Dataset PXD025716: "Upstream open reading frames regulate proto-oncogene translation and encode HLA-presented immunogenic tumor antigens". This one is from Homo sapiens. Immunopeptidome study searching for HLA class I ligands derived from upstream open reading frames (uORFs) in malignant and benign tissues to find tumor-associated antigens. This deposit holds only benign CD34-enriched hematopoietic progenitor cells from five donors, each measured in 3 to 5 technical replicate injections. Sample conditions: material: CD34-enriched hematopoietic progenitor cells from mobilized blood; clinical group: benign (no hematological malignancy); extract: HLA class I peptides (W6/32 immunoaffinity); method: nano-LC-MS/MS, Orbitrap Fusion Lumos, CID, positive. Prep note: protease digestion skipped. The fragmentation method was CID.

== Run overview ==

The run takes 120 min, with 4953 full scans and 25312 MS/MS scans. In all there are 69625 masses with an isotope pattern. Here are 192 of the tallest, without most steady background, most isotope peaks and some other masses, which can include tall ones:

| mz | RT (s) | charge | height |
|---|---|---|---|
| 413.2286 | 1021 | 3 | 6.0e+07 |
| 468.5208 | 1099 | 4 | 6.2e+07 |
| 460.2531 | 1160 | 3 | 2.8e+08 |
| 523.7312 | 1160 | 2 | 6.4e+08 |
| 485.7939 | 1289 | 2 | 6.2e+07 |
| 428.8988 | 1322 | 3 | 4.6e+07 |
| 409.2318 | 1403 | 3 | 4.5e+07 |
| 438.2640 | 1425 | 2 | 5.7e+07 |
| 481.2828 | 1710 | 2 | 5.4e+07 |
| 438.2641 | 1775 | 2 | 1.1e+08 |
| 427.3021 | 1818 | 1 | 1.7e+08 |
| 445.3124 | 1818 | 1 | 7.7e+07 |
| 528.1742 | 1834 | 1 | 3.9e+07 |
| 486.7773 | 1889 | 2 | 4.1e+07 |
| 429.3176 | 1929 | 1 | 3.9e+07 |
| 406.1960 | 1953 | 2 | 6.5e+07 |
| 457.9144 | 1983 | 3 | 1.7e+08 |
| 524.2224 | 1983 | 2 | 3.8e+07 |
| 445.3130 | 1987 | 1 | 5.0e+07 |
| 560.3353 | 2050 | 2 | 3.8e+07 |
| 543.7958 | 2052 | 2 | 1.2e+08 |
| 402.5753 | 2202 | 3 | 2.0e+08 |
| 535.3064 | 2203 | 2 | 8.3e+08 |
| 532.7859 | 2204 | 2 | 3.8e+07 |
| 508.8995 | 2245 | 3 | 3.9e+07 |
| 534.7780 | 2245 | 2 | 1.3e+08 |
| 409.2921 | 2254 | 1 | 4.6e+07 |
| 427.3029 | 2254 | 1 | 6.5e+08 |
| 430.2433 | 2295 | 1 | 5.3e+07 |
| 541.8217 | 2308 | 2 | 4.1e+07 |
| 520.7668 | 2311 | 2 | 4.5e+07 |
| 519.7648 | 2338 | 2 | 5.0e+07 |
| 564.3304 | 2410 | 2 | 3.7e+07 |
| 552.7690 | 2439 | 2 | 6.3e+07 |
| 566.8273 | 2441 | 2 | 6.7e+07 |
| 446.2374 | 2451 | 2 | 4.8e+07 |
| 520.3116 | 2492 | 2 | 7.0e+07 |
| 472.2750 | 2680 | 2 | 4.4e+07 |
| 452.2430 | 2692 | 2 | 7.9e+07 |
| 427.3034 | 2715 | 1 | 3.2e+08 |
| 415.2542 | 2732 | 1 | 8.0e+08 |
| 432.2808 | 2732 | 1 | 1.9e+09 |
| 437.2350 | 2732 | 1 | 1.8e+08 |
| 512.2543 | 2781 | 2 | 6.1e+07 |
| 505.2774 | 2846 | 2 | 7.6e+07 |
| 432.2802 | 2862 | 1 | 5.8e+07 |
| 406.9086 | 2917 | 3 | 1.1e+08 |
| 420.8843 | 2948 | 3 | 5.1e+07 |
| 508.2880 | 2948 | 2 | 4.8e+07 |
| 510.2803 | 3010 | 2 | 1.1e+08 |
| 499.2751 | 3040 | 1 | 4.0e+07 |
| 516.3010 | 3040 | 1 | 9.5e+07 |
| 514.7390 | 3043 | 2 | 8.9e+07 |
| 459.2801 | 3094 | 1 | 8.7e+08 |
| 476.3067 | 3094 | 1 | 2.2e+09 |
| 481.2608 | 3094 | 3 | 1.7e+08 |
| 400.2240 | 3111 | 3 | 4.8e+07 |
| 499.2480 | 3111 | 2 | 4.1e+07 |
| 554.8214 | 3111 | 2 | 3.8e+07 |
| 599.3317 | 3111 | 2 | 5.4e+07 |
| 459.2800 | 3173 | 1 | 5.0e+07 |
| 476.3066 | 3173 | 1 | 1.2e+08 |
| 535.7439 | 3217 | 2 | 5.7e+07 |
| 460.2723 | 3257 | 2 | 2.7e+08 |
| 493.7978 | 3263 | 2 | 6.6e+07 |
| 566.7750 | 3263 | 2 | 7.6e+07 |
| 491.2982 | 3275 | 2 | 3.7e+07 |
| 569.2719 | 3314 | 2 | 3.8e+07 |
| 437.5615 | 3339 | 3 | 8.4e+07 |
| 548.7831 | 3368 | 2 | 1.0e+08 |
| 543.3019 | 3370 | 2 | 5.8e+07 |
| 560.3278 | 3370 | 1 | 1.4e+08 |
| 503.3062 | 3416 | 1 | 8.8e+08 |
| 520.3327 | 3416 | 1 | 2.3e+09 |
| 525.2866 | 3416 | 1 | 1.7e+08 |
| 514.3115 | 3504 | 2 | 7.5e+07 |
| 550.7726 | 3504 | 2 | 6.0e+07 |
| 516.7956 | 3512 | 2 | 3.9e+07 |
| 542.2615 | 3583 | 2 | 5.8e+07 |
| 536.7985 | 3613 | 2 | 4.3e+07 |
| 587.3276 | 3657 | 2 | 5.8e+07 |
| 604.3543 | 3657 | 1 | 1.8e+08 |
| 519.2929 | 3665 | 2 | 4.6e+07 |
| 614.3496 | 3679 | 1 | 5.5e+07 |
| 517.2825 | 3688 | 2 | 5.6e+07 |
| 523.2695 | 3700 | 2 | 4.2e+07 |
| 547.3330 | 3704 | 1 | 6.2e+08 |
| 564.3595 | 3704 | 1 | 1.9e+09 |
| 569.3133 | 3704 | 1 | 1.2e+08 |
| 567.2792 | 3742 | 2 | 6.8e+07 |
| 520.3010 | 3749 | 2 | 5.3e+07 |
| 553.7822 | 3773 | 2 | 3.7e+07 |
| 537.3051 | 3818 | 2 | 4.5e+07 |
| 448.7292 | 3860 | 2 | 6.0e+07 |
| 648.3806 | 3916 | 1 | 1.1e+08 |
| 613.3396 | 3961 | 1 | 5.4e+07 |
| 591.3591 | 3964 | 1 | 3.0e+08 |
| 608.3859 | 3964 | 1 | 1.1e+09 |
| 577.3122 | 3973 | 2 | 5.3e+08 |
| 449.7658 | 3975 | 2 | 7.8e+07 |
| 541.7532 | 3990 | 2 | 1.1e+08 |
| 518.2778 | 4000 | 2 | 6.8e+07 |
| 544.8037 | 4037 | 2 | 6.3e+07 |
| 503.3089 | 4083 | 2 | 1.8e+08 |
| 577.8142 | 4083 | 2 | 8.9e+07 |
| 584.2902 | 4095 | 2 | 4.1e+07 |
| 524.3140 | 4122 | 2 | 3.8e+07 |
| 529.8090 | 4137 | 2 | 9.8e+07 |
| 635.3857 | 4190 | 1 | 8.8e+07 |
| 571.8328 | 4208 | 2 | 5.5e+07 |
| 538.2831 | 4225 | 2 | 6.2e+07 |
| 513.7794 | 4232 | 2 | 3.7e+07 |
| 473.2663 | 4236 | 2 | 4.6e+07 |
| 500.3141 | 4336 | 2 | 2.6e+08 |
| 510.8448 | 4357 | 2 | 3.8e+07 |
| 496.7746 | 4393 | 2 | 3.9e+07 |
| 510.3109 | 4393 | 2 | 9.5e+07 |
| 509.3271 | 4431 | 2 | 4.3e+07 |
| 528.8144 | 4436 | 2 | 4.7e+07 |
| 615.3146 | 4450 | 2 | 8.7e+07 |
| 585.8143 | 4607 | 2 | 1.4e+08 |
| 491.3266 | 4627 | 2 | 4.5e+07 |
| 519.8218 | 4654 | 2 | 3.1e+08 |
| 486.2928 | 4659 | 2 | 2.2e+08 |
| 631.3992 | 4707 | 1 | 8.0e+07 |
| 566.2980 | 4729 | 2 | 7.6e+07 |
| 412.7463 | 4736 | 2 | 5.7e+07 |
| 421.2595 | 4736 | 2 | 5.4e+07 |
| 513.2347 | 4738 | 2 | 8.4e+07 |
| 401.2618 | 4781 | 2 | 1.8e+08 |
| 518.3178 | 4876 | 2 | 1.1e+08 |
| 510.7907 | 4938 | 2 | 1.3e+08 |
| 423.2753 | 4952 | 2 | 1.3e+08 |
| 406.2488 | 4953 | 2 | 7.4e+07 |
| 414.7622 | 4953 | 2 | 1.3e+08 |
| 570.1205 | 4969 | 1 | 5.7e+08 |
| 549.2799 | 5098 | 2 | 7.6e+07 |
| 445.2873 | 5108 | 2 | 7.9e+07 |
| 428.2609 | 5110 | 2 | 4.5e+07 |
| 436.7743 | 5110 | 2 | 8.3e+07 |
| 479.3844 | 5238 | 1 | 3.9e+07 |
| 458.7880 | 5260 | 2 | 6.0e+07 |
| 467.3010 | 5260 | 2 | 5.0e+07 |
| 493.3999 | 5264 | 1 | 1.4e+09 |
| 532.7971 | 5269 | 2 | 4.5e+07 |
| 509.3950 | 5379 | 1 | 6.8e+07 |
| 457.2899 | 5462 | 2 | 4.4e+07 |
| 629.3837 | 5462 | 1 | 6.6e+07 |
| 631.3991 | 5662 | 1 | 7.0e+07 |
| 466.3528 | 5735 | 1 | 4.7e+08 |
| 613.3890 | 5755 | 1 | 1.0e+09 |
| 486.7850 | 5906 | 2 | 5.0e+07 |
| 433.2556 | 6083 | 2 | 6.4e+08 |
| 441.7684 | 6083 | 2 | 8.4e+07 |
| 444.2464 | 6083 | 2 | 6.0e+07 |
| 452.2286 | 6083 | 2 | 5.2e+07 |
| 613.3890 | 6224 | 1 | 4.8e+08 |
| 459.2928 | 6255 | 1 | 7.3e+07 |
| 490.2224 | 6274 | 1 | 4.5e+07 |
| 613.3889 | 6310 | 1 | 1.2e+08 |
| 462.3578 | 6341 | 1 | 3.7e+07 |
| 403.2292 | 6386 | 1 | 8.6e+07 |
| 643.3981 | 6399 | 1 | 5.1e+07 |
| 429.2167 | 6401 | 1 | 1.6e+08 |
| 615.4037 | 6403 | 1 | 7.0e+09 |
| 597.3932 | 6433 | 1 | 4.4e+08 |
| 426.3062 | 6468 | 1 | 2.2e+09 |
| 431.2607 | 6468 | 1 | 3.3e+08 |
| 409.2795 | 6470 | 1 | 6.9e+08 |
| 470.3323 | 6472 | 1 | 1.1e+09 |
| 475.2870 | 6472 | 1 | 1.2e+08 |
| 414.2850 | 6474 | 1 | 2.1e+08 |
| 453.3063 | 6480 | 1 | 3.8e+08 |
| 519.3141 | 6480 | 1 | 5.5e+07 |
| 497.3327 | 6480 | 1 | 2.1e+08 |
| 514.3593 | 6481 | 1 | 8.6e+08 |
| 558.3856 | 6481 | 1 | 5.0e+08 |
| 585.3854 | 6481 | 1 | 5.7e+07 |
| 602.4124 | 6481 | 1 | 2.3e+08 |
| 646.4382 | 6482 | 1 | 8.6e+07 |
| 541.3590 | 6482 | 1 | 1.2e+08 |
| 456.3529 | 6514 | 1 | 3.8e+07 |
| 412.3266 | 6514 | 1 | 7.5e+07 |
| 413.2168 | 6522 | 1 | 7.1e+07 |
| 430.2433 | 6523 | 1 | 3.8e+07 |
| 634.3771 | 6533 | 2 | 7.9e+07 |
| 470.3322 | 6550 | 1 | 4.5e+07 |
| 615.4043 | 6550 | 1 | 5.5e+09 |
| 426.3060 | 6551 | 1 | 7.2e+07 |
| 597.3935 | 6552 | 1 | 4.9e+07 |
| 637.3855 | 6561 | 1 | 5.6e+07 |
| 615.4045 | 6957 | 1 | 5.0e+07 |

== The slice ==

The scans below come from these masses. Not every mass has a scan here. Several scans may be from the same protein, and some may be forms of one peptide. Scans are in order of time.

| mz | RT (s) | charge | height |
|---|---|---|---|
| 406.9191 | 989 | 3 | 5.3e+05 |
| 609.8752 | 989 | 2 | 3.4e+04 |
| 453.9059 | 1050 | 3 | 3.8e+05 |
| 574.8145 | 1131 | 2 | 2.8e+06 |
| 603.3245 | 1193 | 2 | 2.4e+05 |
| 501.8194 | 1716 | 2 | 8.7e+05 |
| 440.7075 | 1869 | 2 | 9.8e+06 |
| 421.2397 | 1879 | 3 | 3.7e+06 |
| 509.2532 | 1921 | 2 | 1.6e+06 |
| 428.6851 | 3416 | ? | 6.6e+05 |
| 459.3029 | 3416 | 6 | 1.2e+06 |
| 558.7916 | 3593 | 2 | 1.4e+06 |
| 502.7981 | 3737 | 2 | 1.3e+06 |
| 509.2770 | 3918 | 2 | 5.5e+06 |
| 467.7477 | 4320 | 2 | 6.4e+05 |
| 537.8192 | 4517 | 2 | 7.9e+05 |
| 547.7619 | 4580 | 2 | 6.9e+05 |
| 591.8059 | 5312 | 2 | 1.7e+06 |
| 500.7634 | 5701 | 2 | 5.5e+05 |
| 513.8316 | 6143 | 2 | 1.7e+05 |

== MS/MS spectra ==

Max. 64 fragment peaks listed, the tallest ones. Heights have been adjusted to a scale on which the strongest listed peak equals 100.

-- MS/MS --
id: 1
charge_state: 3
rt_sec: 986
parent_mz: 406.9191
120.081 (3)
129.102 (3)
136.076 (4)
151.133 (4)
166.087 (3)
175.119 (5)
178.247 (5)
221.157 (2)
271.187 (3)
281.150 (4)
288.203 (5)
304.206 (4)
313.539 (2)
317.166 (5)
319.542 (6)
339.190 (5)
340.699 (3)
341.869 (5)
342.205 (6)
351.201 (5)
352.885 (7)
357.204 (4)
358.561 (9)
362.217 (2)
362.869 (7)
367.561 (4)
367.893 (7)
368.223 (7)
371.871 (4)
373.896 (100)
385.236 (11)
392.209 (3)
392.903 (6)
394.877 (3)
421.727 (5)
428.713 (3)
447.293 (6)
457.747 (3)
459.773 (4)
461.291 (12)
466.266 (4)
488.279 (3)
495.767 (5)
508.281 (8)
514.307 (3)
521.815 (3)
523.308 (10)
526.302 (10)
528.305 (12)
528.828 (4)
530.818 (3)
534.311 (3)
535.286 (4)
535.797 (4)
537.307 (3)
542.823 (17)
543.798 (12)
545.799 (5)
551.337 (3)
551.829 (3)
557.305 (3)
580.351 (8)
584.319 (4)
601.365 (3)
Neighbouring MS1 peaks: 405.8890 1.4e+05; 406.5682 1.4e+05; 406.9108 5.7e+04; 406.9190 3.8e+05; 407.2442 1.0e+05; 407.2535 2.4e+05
Peak annotations: 136.076: Y immonium | 221.157: b3++ | 281.150: y2+ | 461.291: b7-NH3++ | 523.308: y8-NH3++ | 542.823: b8-NH3++ | 551.337: b8++
Peptide call: RRKERLVYV
ID confidence: strong
Protein: Remodeling and spacing factor 1 (RSF1, Q96T23)

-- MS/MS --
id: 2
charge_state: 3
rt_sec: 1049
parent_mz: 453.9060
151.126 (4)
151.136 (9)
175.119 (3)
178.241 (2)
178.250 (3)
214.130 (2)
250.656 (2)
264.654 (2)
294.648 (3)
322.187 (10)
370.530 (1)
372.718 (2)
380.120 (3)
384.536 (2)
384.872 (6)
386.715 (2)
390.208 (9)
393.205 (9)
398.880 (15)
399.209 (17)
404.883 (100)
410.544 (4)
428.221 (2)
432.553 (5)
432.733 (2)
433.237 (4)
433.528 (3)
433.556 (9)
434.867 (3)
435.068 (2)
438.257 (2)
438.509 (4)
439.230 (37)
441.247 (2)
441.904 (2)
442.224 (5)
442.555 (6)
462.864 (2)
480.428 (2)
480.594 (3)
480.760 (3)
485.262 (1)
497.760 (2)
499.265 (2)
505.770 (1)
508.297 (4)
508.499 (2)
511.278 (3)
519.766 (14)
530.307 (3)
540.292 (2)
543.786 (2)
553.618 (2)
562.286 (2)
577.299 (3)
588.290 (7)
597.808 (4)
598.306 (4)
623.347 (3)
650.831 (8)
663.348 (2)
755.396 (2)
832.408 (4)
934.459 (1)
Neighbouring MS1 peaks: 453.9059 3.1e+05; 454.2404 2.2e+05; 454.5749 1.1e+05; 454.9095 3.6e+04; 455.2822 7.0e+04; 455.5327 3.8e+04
Peak annotations: 214.130: b3++ | 264.654: b4++ | 294.648: y4++ | 322.187: y2+ | 386.715: b6++ | 511.278: b4-NH3+ | 519.766: b8++ | 588.290: y4+ | 755.396: b6-NH3+ | 832.408: y6+
Peptide call: RRNTPFHERF
ID confidence: strong
Protein: Vitamin K-dependent gamma-carboxylase (GGCX, P38435)

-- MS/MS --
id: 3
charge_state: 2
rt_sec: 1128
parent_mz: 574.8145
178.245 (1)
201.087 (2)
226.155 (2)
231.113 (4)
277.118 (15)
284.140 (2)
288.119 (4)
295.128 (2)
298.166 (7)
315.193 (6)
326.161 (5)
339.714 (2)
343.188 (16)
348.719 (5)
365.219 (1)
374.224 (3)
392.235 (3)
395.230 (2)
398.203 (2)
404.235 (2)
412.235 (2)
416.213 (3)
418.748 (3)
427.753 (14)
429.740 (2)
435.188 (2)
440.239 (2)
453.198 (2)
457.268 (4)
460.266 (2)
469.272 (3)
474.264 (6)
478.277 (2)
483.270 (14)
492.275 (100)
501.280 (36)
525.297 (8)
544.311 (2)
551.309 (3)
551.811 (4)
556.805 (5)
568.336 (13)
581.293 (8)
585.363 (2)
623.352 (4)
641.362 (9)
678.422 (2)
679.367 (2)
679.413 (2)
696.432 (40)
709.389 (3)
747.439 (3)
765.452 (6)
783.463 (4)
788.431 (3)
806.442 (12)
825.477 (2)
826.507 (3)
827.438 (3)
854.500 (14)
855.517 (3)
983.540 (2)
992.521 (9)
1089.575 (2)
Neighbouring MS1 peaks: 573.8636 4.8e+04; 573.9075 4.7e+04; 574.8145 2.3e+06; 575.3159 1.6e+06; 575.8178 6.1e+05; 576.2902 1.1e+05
Peak annotations: 201.087: internal-AE | 226.155: internal-PK | 277.118: y2-H2O+ | 284.140: internal-WP | 288.119: internal-SAE | 295.128: y2+ | 315.193: a2+ | 326.161: b2-NH3+ | 339.714: b5-H2O++ | 343.188: b2+ | 348.719: b5++ | 392.235: b6++ | 412.235: internal-WPK | 416.213: internal-KSAE | 418.748: b7-H2O++ | 427.753: b7++ | 435.188: y4-H2O+ | 440.239: b3+ | 453.198: y4+ | 483.270: b8-H2O++ | 492.275: b8++ | 551.309: b4-NH3+ | 568.336: b4+ | 581.293: y5+ | 641.362: internal-PKKSAE | 678.422: b5-H2O+ | 696.432: b5+ | 709.389: y6+ | 765.452: b6-H2O+ | 783.463: b6+ | 788.431: y7-H2O+ | 806.442: y7+ | 826.507: a7+ | 854.500: b7+ | 983.540: b8+ | 992.521: y8+
Peptide call: RWPKKSAEF
ID confidence: very strong
Protein: Large ribosomal subunit protein uL22 (RPL17, P18621)

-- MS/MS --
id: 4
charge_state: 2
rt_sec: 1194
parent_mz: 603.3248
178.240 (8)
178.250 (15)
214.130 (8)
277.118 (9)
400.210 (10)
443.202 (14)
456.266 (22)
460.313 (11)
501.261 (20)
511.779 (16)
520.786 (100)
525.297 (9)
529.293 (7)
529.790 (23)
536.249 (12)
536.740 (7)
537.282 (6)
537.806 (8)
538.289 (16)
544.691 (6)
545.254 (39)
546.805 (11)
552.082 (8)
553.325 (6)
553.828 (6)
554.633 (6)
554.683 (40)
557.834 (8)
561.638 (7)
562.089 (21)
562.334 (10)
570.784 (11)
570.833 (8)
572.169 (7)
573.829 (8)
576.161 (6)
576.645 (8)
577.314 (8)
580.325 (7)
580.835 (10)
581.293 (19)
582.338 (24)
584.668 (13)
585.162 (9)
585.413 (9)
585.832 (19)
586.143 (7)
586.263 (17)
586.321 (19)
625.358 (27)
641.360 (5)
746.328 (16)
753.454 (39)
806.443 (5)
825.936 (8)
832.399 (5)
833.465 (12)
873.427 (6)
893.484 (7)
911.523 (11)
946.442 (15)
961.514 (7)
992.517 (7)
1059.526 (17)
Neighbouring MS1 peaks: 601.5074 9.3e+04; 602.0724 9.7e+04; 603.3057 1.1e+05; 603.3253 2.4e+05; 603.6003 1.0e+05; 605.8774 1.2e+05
Relative to scan 3, this peptide measures about 57.02 Da heavier. Recurring here: scan 3's y5+, y7+ and y8+. Shifted by that mass, divided by the ion's charge: scan 3's b2+ to 400.210 (b3+ here), b4+ to 625.358 (b5+ here), b5+ to 753.454 (b6+ here), b7+ to 911.523 (b8+ here), b7++ to 456.266 (b8++ here).
Peak annotations: 214.130: b2+ | 277.118: y2-H2O+ | 400.210: b3+ | 456.266: b8++ | 511.779: b9-H2O++ | 520.786: b9++ | 581.293: y5+ | 625.358: b5+ | 641.360: internal-PKKSAE | 753.454: b6+ | 806.443: y7+ | 911.523: b8+ | 992.517: y8+
Peptide call: GRWPKKSAEF
ID confidence: very strong
Protein: Large ribosomal subunit protein uL22 (RPL17, P18621)

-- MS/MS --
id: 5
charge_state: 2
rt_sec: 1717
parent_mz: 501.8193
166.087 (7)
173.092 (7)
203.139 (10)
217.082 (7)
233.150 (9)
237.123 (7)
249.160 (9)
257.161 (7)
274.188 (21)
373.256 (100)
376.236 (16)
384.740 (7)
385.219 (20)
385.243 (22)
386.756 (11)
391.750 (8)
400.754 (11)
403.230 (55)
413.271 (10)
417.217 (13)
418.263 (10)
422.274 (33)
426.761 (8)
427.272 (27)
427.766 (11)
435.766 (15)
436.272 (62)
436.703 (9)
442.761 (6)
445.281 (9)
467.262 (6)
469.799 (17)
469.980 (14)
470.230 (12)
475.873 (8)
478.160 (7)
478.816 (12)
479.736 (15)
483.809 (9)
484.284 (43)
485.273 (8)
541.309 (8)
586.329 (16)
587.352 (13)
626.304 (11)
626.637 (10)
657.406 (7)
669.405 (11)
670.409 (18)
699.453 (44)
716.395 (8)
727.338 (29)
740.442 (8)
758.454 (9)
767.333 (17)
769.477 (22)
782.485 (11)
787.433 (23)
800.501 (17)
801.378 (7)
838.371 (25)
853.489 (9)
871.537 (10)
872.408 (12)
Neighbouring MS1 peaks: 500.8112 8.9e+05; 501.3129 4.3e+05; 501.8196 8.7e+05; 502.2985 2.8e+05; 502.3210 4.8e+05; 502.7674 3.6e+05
Peak annotations: 203.139: y2+ | 391.750: b7-H2O++ | 400.754: b7++ | 427.272: b8-H2O++ | 436.272: b8++ | 699.453: b6+ | 782.485: b7-H2O+ | 800.501: b7+ | 871.537: b8+
Peptide call: KRISTITAL
ID confidence: strong
Protein: Remodeling and spacing factor 1 (RSF1, Q96T23)

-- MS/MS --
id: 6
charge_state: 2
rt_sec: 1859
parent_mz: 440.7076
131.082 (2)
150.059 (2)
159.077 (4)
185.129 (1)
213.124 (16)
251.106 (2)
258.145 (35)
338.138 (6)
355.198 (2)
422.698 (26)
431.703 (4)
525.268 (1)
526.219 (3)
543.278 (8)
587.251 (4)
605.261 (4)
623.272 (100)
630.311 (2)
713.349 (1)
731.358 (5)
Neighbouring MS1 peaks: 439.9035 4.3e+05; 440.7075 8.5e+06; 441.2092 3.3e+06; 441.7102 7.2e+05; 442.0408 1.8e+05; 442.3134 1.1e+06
Peak annotations: 131.082: a2+ | 150.059: y1+ | 159.077: b2+ | 251.106: y2+ | 258.145: b3+ | 338.138: y3+ | 355.198: b4+ | 431.703: parent-H2O++ | 525.268: b6-H2O+ | 526.219: y5+ | 543.278: b6+ | 605.261: y6-H2O+ | 623.272: y6+ | 630.311: b7+ | 713.349: b8-H2O+ | 731.358: b8+
Peptide call: SAVPSTSTM
ID confidence: very strong
Protein: Stimulator of interferon genes protein (STING1, Q86WV6)

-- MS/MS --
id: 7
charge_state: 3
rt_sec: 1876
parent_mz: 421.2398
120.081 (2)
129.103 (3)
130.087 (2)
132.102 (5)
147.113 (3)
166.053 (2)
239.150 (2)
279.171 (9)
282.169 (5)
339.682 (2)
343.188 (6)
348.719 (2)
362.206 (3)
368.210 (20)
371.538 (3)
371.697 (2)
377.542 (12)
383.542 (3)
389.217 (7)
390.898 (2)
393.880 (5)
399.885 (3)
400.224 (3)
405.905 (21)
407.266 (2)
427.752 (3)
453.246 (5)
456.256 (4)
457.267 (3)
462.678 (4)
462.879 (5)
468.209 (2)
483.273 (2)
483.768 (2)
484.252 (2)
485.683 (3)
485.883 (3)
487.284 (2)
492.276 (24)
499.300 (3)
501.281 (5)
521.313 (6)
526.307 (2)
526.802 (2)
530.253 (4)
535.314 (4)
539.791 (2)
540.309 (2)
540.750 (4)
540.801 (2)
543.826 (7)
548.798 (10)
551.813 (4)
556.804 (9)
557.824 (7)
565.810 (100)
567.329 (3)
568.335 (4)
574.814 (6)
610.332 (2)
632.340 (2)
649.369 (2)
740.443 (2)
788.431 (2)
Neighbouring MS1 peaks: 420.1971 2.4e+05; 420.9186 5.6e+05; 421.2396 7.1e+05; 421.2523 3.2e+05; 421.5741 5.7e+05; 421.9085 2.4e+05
Relative to scan 3, this peptide measures about 113.08 Da heavier. Shared peaks include scan 3's b2+, b4+, b5++, b7++ and b8++.
Peak annotations: 120.081: F immonium | 132.102: y1+ | 279.171: y2+ | 343.188: b2+ | 348.719: b5++ | 427.752: b7++ | 483.273: b8-H2O++ | 492.276: b8++ | 556.804: b9-H2O++ | 565.810: b9++ | 568.335: b4+
Peptide call: RWPKKSAEFL
ID confidence: very strong
Protein: Large ribosomal subunit protein uL22 (RPL17, P18621)

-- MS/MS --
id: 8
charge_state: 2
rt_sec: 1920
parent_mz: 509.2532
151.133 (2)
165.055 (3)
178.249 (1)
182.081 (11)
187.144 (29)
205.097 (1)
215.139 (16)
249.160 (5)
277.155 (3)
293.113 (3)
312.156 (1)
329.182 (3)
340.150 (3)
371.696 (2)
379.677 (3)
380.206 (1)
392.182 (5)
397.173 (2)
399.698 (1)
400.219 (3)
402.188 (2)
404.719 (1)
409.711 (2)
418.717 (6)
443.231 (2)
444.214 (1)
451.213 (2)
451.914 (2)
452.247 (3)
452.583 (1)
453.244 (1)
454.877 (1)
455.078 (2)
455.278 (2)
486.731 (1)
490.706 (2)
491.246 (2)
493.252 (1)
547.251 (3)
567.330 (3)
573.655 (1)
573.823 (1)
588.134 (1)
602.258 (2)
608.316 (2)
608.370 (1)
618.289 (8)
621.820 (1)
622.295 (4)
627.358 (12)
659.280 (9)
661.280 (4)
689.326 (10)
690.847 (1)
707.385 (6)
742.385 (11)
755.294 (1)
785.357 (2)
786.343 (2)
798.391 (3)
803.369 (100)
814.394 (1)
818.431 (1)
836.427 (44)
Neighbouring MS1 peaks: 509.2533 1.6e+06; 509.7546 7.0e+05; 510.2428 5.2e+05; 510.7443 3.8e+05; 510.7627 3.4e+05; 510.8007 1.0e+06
Peak annotations: 182.081: y1+ | 187.144: a2+ | 215.139: b2+ | 293.113: y2-H2O+ | 312.156: b3-NH3+ | 329.182: b3+ | 392.182: y3-H2O+ | 400.219: b4+ | 402.188: y7++ | 409.711: b8-H2O++ | 418.717: b8++ | 453.244: b5-H2O+ | 547.251: y4+ | 608.316: b6+ | 618.289: y5+ | 689.326: y6+ | 707.385: b7+ | 785.357: y7-H2O+ | 786.343: y7-NH3+ | 803.369: y7+ | 836.427: b8+
Peptide call: TINAAHVEY
ID confidence: very strong
Protein: Elongation factor Tu, mitochondrial (TUFM, P49411)

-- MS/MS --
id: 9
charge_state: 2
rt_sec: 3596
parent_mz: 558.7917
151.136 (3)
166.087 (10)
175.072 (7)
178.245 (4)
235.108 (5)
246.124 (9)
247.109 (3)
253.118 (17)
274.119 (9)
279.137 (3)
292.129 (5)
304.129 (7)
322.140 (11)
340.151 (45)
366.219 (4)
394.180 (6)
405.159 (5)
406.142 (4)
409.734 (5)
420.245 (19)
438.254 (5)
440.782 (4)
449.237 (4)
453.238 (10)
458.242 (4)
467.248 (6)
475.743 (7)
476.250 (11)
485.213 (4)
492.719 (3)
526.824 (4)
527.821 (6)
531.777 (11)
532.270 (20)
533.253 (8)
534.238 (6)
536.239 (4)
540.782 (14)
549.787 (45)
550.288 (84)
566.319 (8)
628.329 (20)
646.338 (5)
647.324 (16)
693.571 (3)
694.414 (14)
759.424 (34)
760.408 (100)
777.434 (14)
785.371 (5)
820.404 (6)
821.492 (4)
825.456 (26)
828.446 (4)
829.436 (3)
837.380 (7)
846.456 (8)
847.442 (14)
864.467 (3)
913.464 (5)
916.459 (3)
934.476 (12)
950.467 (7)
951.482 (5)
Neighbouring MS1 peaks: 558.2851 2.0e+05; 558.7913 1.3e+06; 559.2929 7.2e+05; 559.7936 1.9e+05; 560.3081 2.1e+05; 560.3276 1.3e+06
Peak annotations: 166.087: y1+ | 175.072: internal-SS | 235.108: y2-H2O+ | 253.118: y2+ | 274.119: b2-H2O+ | 292.129: b2+ | 322.140: y3-H2O+ | 340.151: y3+ | 405.159: b3-H2O+ | 406.142: b3-NH3+ | 453.238: y4+ | 467.248: b8-H2O++ | 476.250: b8++ | 533.253: b4-H2O+ | 534.238: b4-NH3+ | 549.787: parent-H2O++ | 566.319: y5+ | 646.338: b5-H2O+ | 647.324: b5-NH3+ | 694.414: y6+ | 759.424: b6-H2O+ | 760.408: b6-NH3+ | 777.434: b6+ | 825.456: y7+ | 846.456: b7-H2O+ | 847.442: b7-NH3+ | 864.467: b7+ | 934.476: b8-NH3+
Peptide call: QYMKIISSF
ID confidence: very strong
Protein: Heat shock 70 kDa protein 4 (HSPA4, P34932)

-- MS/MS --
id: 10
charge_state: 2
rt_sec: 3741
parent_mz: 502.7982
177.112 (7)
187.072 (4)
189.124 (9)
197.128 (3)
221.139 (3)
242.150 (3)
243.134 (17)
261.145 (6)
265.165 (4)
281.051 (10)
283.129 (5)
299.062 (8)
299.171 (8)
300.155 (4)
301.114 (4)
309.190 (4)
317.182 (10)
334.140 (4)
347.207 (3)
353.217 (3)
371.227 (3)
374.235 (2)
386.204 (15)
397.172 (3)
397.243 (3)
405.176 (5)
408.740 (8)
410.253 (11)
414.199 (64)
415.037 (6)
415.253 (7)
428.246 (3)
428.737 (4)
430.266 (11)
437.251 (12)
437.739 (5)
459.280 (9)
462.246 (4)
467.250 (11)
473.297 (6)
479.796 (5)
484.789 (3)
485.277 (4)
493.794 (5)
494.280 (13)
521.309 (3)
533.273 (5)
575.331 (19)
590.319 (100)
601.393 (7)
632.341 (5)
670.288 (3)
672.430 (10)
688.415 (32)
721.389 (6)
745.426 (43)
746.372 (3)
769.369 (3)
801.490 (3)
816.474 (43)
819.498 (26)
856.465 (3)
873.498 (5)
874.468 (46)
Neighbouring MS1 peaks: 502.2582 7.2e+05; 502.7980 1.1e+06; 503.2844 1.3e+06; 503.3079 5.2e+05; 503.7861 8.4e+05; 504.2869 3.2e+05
Peak annotations: 189.124: y2+ | 299.171: y3-H2O+ | 300.155: y3-NH3+ | 317.182: y3+ | 408.740: b7++ | 428.246: b8-H2O++ | 428.737: b8-NH3++ | 430.266: y4+ | 437.251: b8++ | 462.246: b4+ | 493.794: parent-H2O++ | 494.280: parent-NH3++ | 575.331: b5+ | 688.415: b6+ | 816.474: b7+ | 856.465: b8-NH3+ | 873.498: b8+
Peptide call: GRTFLLQGL
ID confidence: very strong
Protein: Elongation factor Tu, mitochondrial (TUFM, P49411)
Probable second peptide in the scan: GENLPPLTY (2+, m/z 502.26): 187.072: b2+ | 283.129: y2+ | 301.114: b3+ | 414.199: b4+ | 590.319: y5+ | 721.389: b7+

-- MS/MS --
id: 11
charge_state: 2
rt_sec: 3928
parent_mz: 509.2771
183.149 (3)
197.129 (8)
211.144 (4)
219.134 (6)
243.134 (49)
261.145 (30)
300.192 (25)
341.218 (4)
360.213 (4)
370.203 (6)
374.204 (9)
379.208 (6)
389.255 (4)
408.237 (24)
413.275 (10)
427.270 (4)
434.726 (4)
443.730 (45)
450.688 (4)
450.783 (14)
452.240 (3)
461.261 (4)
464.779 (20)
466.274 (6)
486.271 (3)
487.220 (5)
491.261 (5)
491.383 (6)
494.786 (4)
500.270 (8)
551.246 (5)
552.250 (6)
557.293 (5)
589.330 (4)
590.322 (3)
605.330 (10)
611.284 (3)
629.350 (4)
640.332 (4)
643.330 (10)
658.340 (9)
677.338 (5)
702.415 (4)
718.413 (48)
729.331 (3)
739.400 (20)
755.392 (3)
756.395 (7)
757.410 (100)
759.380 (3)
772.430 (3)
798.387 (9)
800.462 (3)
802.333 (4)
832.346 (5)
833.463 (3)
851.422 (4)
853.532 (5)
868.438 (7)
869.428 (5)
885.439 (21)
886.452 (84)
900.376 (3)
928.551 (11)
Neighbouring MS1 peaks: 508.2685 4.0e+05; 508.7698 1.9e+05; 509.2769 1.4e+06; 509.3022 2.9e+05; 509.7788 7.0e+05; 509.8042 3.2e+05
Peak annotations: 243.134: y2-H2O+ | 261.145: y2+ | 341.218: b3+ | 360.213: y3+ | 461.261: y4+ | 500.270: parent-H2O++ | 557.293: b5+ | 640.332: b6-H2O+ | 658.340: b6+ | 677.338: y6+ | 739.400: b7-H2O+ | 757.410: b7+ | 868.438: b8-H2O+ | 869.428: b8-NH3+ | 886.452: b8+
Peptide call: QLVDTTVEL
ID confidence: very strong
Protein: Splicing factor 3B subunit 1 (SF3B1, O75533)

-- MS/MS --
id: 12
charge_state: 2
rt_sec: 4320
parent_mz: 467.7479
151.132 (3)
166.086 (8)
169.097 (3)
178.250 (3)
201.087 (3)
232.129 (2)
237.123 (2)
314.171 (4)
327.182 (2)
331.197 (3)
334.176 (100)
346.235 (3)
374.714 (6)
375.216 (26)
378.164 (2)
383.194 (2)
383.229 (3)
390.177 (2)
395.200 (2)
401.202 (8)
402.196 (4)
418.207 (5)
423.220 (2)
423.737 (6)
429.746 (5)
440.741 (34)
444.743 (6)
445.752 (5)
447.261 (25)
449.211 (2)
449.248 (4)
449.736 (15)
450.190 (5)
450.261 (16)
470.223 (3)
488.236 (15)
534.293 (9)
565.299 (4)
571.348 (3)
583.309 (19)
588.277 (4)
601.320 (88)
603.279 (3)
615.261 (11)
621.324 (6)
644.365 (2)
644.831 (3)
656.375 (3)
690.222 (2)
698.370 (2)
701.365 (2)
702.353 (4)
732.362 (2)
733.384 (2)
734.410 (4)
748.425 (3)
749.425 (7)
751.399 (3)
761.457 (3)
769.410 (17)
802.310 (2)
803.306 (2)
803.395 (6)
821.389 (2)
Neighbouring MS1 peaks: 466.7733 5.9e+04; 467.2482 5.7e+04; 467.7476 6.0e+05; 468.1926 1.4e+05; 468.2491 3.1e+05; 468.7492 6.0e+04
Peak annotations: 166.086: y1+ | 169.097: internal-PA | 201.087: b2+ | 237.123: y2+ | 314.171: b3+ | 334.176: y3+ | 383.194: b4-H2O+ | 401.202: b4+ | 447.261: y4+ | 470.223: b5-H2O+ | 488.236: b5+ | 534.293: y5+ | 583.309: b6-H2O+ | 601.320: b6+ | 621.324: y6+ | 698.370: b7+ | 734.410: y7+ | 751.399: b8-H2O+ | 769.410: b8+
Peptide call: AELSSLPAF
ID confidence: very strong
Protein: Myocyte-specific enhancer factor 2D (MEF2D, Q14814)

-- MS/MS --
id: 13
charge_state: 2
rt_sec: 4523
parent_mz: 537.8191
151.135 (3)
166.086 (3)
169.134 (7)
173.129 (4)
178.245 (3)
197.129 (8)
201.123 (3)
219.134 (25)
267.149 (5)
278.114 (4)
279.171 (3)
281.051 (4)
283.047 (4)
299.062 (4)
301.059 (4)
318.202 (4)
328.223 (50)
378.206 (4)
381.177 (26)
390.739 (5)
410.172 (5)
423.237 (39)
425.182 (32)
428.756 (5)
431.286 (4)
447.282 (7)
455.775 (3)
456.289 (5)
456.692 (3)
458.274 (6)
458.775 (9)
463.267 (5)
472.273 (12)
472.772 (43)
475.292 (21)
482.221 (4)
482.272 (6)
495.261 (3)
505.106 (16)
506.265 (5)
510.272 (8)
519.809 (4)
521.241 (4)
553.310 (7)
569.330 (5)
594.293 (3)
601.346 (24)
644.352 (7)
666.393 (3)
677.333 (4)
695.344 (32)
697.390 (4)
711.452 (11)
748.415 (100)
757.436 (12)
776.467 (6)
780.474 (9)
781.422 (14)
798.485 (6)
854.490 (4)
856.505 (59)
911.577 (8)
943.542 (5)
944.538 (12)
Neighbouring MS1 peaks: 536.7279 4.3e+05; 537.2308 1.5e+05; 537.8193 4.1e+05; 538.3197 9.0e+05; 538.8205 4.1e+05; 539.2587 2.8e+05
Peak annotations: 201.123: y2-H2O+ | 219.134: y2+ | 318.202: y3+ | 428.756: b7++ | 431.286: y4+ | 458.274: b4+ | 463.267: b8-H2O++ | 472.273: b8++ | 644.352: b5+ | 757.436: b6+ | 856.505: b7+ | 943.542: b8+
Peptide call: SRLTWLVSL
ID confidence: very strong
Protein: Biliverdin reductase A (BLVRA, P53004)

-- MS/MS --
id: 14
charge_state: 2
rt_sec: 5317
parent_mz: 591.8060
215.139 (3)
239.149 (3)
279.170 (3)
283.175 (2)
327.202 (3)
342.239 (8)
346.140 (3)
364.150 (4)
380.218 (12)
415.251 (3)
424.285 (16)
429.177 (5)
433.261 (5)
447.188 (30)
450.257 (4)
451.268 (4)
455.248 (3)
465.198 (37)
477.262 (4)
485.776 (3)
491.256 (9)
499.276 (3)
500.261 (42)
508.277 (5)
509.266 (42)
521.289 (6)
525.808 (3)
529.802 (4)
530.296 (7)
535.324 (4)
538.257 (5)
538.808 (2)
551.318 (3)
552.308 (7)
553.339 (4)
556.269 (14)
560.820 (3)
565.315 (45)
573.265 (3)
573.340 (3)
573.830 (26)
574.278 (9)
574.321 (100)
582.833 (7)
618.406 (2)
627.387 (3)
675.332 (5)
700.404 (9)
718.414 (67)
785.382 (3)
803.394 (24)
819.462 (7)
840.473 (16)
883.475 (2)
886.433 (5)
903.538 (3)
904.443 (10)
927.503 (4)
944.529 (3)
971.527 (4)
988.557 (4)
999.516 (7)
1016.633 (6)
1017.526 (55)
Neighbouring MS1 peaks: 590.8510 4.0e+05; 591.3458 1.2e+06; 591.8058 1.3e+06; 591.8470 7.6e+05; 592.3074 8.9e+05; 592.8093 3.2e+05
Peak annotations: 279.170: y2+ | 346.140: b3-H2O+ | 364.150: b3+ | 380.218: y3+ | 447.188: b4-H2O+ | 465.198: b4+ | 508.277: y4+ | 553.339: internal-PLQTL | 675.332: b6+ | 700.404: y6-H2O+ | 718.414: y6+ | 785.382: b7-H2O+ | 803.394: b7+ | 819.462: y7+ | 886.433: b8-H2O+ | 904.443: b8+ | 999.516: b9-H2O+ | 1017.526: b9+
Peptide call: EYATPLQTLF
ID confidence: very strong
Protein: Stimulator of interferon genes protein (STING1, Q86WV6)

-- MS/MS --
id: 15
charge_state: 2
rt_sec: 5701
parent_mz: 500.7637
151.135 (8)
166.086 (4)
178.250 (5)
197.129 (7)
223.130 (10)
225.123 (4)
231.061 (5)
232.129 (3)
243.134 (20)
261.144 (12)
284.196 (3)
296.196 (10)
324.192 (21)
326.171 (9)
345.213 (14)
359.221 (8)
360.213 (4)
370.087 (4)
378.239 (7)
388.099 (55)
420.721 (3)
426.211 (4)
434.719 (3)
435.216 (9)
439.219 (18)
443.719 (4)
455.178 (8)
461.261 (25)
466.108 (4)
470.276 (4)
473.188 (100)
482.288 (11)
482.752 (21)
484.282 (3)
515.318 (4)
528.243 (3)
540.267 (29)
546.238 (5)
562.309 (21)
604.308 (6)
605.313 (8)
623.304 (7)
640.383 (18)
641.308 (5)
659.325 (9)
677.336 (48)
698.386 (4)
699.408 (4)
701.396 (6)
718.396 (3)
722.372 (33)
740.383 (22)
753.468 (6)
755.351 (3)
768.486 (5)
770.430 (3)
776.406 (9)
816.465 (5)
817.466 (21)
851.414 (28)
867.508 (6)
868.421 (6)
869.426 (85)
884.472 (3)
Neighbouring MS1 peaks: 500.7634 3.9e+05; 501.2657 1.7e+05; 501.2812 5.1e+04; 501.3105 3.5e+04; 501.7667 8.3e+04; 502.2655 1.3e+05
Against scan 11, the neutral mass is about 17.03 Da lighter. Shared peaks include scan 11's y2+, y3+, y4+ and y6+. Shifted by that mass: that scan's b3+ to 324.192, b5+ to 540.267, b6+ to 641.308, b7+ to 740.383, b8+ to 869.426.
Peak annotations: 197.129: a2+ | 225.123: b2+ | 243.134: y2-H2O+ | 261.144: y2+ | 296.196: a3+ | 324.192: b3+ | 360.213: y3+ | 439.219: b4+ | 461.261: y4+ | 540.267: b5+ | 562.309: y5+ | 623.304: b6-H2O+ | 641.308: b6+ | 659.325: y6-H2O+ | 677.336: y6+ | 722.372: b7-H2O+ | 740.383: b7+ | 776.406: y7+ | 851.414: b8-H2O+ | 869.426: b8+
Peptide call: [Gln->pyro-Glu]-QLVDTTVEL
ID confidence: very strong
Protein: Splicing factor 3B subunit 1 (SF3B1, O75533)

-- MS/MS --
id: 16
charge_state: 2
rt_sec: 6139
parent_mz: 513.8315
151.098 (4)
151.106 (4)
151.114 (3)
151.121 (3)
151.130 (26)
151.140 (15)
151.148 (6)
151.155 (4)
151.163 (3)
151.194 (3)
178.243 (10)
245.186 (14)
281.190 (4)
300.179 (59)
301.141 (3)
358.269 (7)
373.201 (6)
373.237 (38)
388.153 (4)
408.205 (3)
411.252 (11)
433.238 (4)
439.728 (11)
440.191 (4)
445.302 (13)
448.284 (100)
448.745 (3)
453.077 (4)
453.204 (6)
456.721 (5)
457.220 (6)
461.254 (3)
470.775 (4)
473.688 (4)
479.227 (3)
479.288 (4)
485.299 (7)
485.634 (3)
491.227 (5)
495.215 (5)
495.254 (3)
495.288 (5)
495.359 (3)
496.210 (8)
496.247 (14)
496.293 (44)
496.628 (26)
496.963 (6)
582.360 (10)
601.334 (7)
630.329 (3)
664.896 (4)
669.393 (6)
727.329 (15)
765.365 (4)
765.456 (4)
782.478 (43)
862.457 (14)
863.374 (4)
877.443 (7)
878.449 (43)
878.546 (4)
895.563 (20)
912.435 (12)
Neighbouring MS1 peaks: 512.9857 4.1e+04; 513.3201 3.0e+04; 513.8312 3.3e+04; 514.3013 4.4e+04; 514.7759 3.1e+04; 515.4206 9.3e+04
Peak annotations: 245.186: y2+ | 358.269: y3+ | 445.302: y4+ | 582.360: b5+ | 669.393: b6+ | 765.456: b7-NH3+ | 782.478: b7+ | 895.563: b8+
Peptide call: LIQNLSLLL
ID confidence: moderate
Also possible: LLLNQSLLL (very weak)
More than one sequence is compatible with the scan.
Protein: Condensin complex subunit 1 (NCAPD2, Q15021), if the peptide is right

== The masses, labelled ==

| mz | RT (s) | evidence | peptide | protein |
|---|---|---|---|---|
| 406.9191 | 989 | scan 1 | RRKERLVYV | RSF1 |
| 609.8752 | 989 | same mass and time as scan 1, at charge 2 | RRKERLVYV | RSF1 |
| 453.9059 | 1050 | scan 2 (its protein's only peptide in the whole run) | RRNTPFHERF | GGCX (rests on one peptide) |
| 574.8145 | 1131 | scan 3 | RWPKKSAEF | RPL17 |
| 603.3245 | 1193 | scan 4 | GRWPKKSAEF | RPL17 |
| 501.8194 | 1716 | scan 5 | KRISTITAL | RSF1 |
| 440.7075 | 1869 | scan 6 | SAVPSTSTM | STING1 |
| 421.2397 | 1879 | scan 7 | RWPKKSAEFL | RPL17 |
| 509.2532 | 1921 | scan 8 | TINAAHVEY | TUFM |
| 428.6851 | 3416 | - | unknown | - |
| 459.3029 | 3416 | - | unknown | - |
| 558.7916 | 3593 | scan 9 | QYMKIISSF | HSPA4 |
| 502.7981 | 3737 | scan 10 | GRTFLLQGL | TUFM |
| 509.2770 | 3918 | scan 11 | QLVDTTVEL | SF3B1 |
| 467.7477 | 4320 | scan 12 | AELSSLPAF | MEF2D |
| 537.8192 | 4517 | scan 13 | SRLTWLVSL | BLVRA |
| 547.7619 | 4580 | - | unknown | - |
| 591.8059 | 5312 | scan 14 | EYATPLQTLF | STING1 |
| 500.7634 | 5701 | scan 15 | [Gln->pyro-Glu]-QLVDTTVEL | SF3B1 |
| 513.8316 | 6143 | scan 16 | LIQNLSLLL (uncertain) | NCAPD2, if the peptide is right |

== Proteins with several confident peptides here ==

- Scans 1 and 5: 2 peptides of Remodeling and spacing factor 1 (RSF1, Q96T23). These scans cover residues 426-434 and 966-974 of its 1441 residues.
- Scans 3, 4 and 7: 3 peptides of Large ribosomal subunit protein uL22 (RPL17, P18621). These scans cover residues 81-91 of its 184 residues.
- Scans 6 and 14: 2 peptides of Stimulator of interferon genes protein (STING1, Q86WV6). These scans cover residues 260-269 and 349-357 of its 379 residues.
- Scans 8 and 10: 2 peptides of Elongation factor Tu, mitochondrial (TUFM, P49411). These scans cover residues 22-30 and 110-118 of its 455 residues.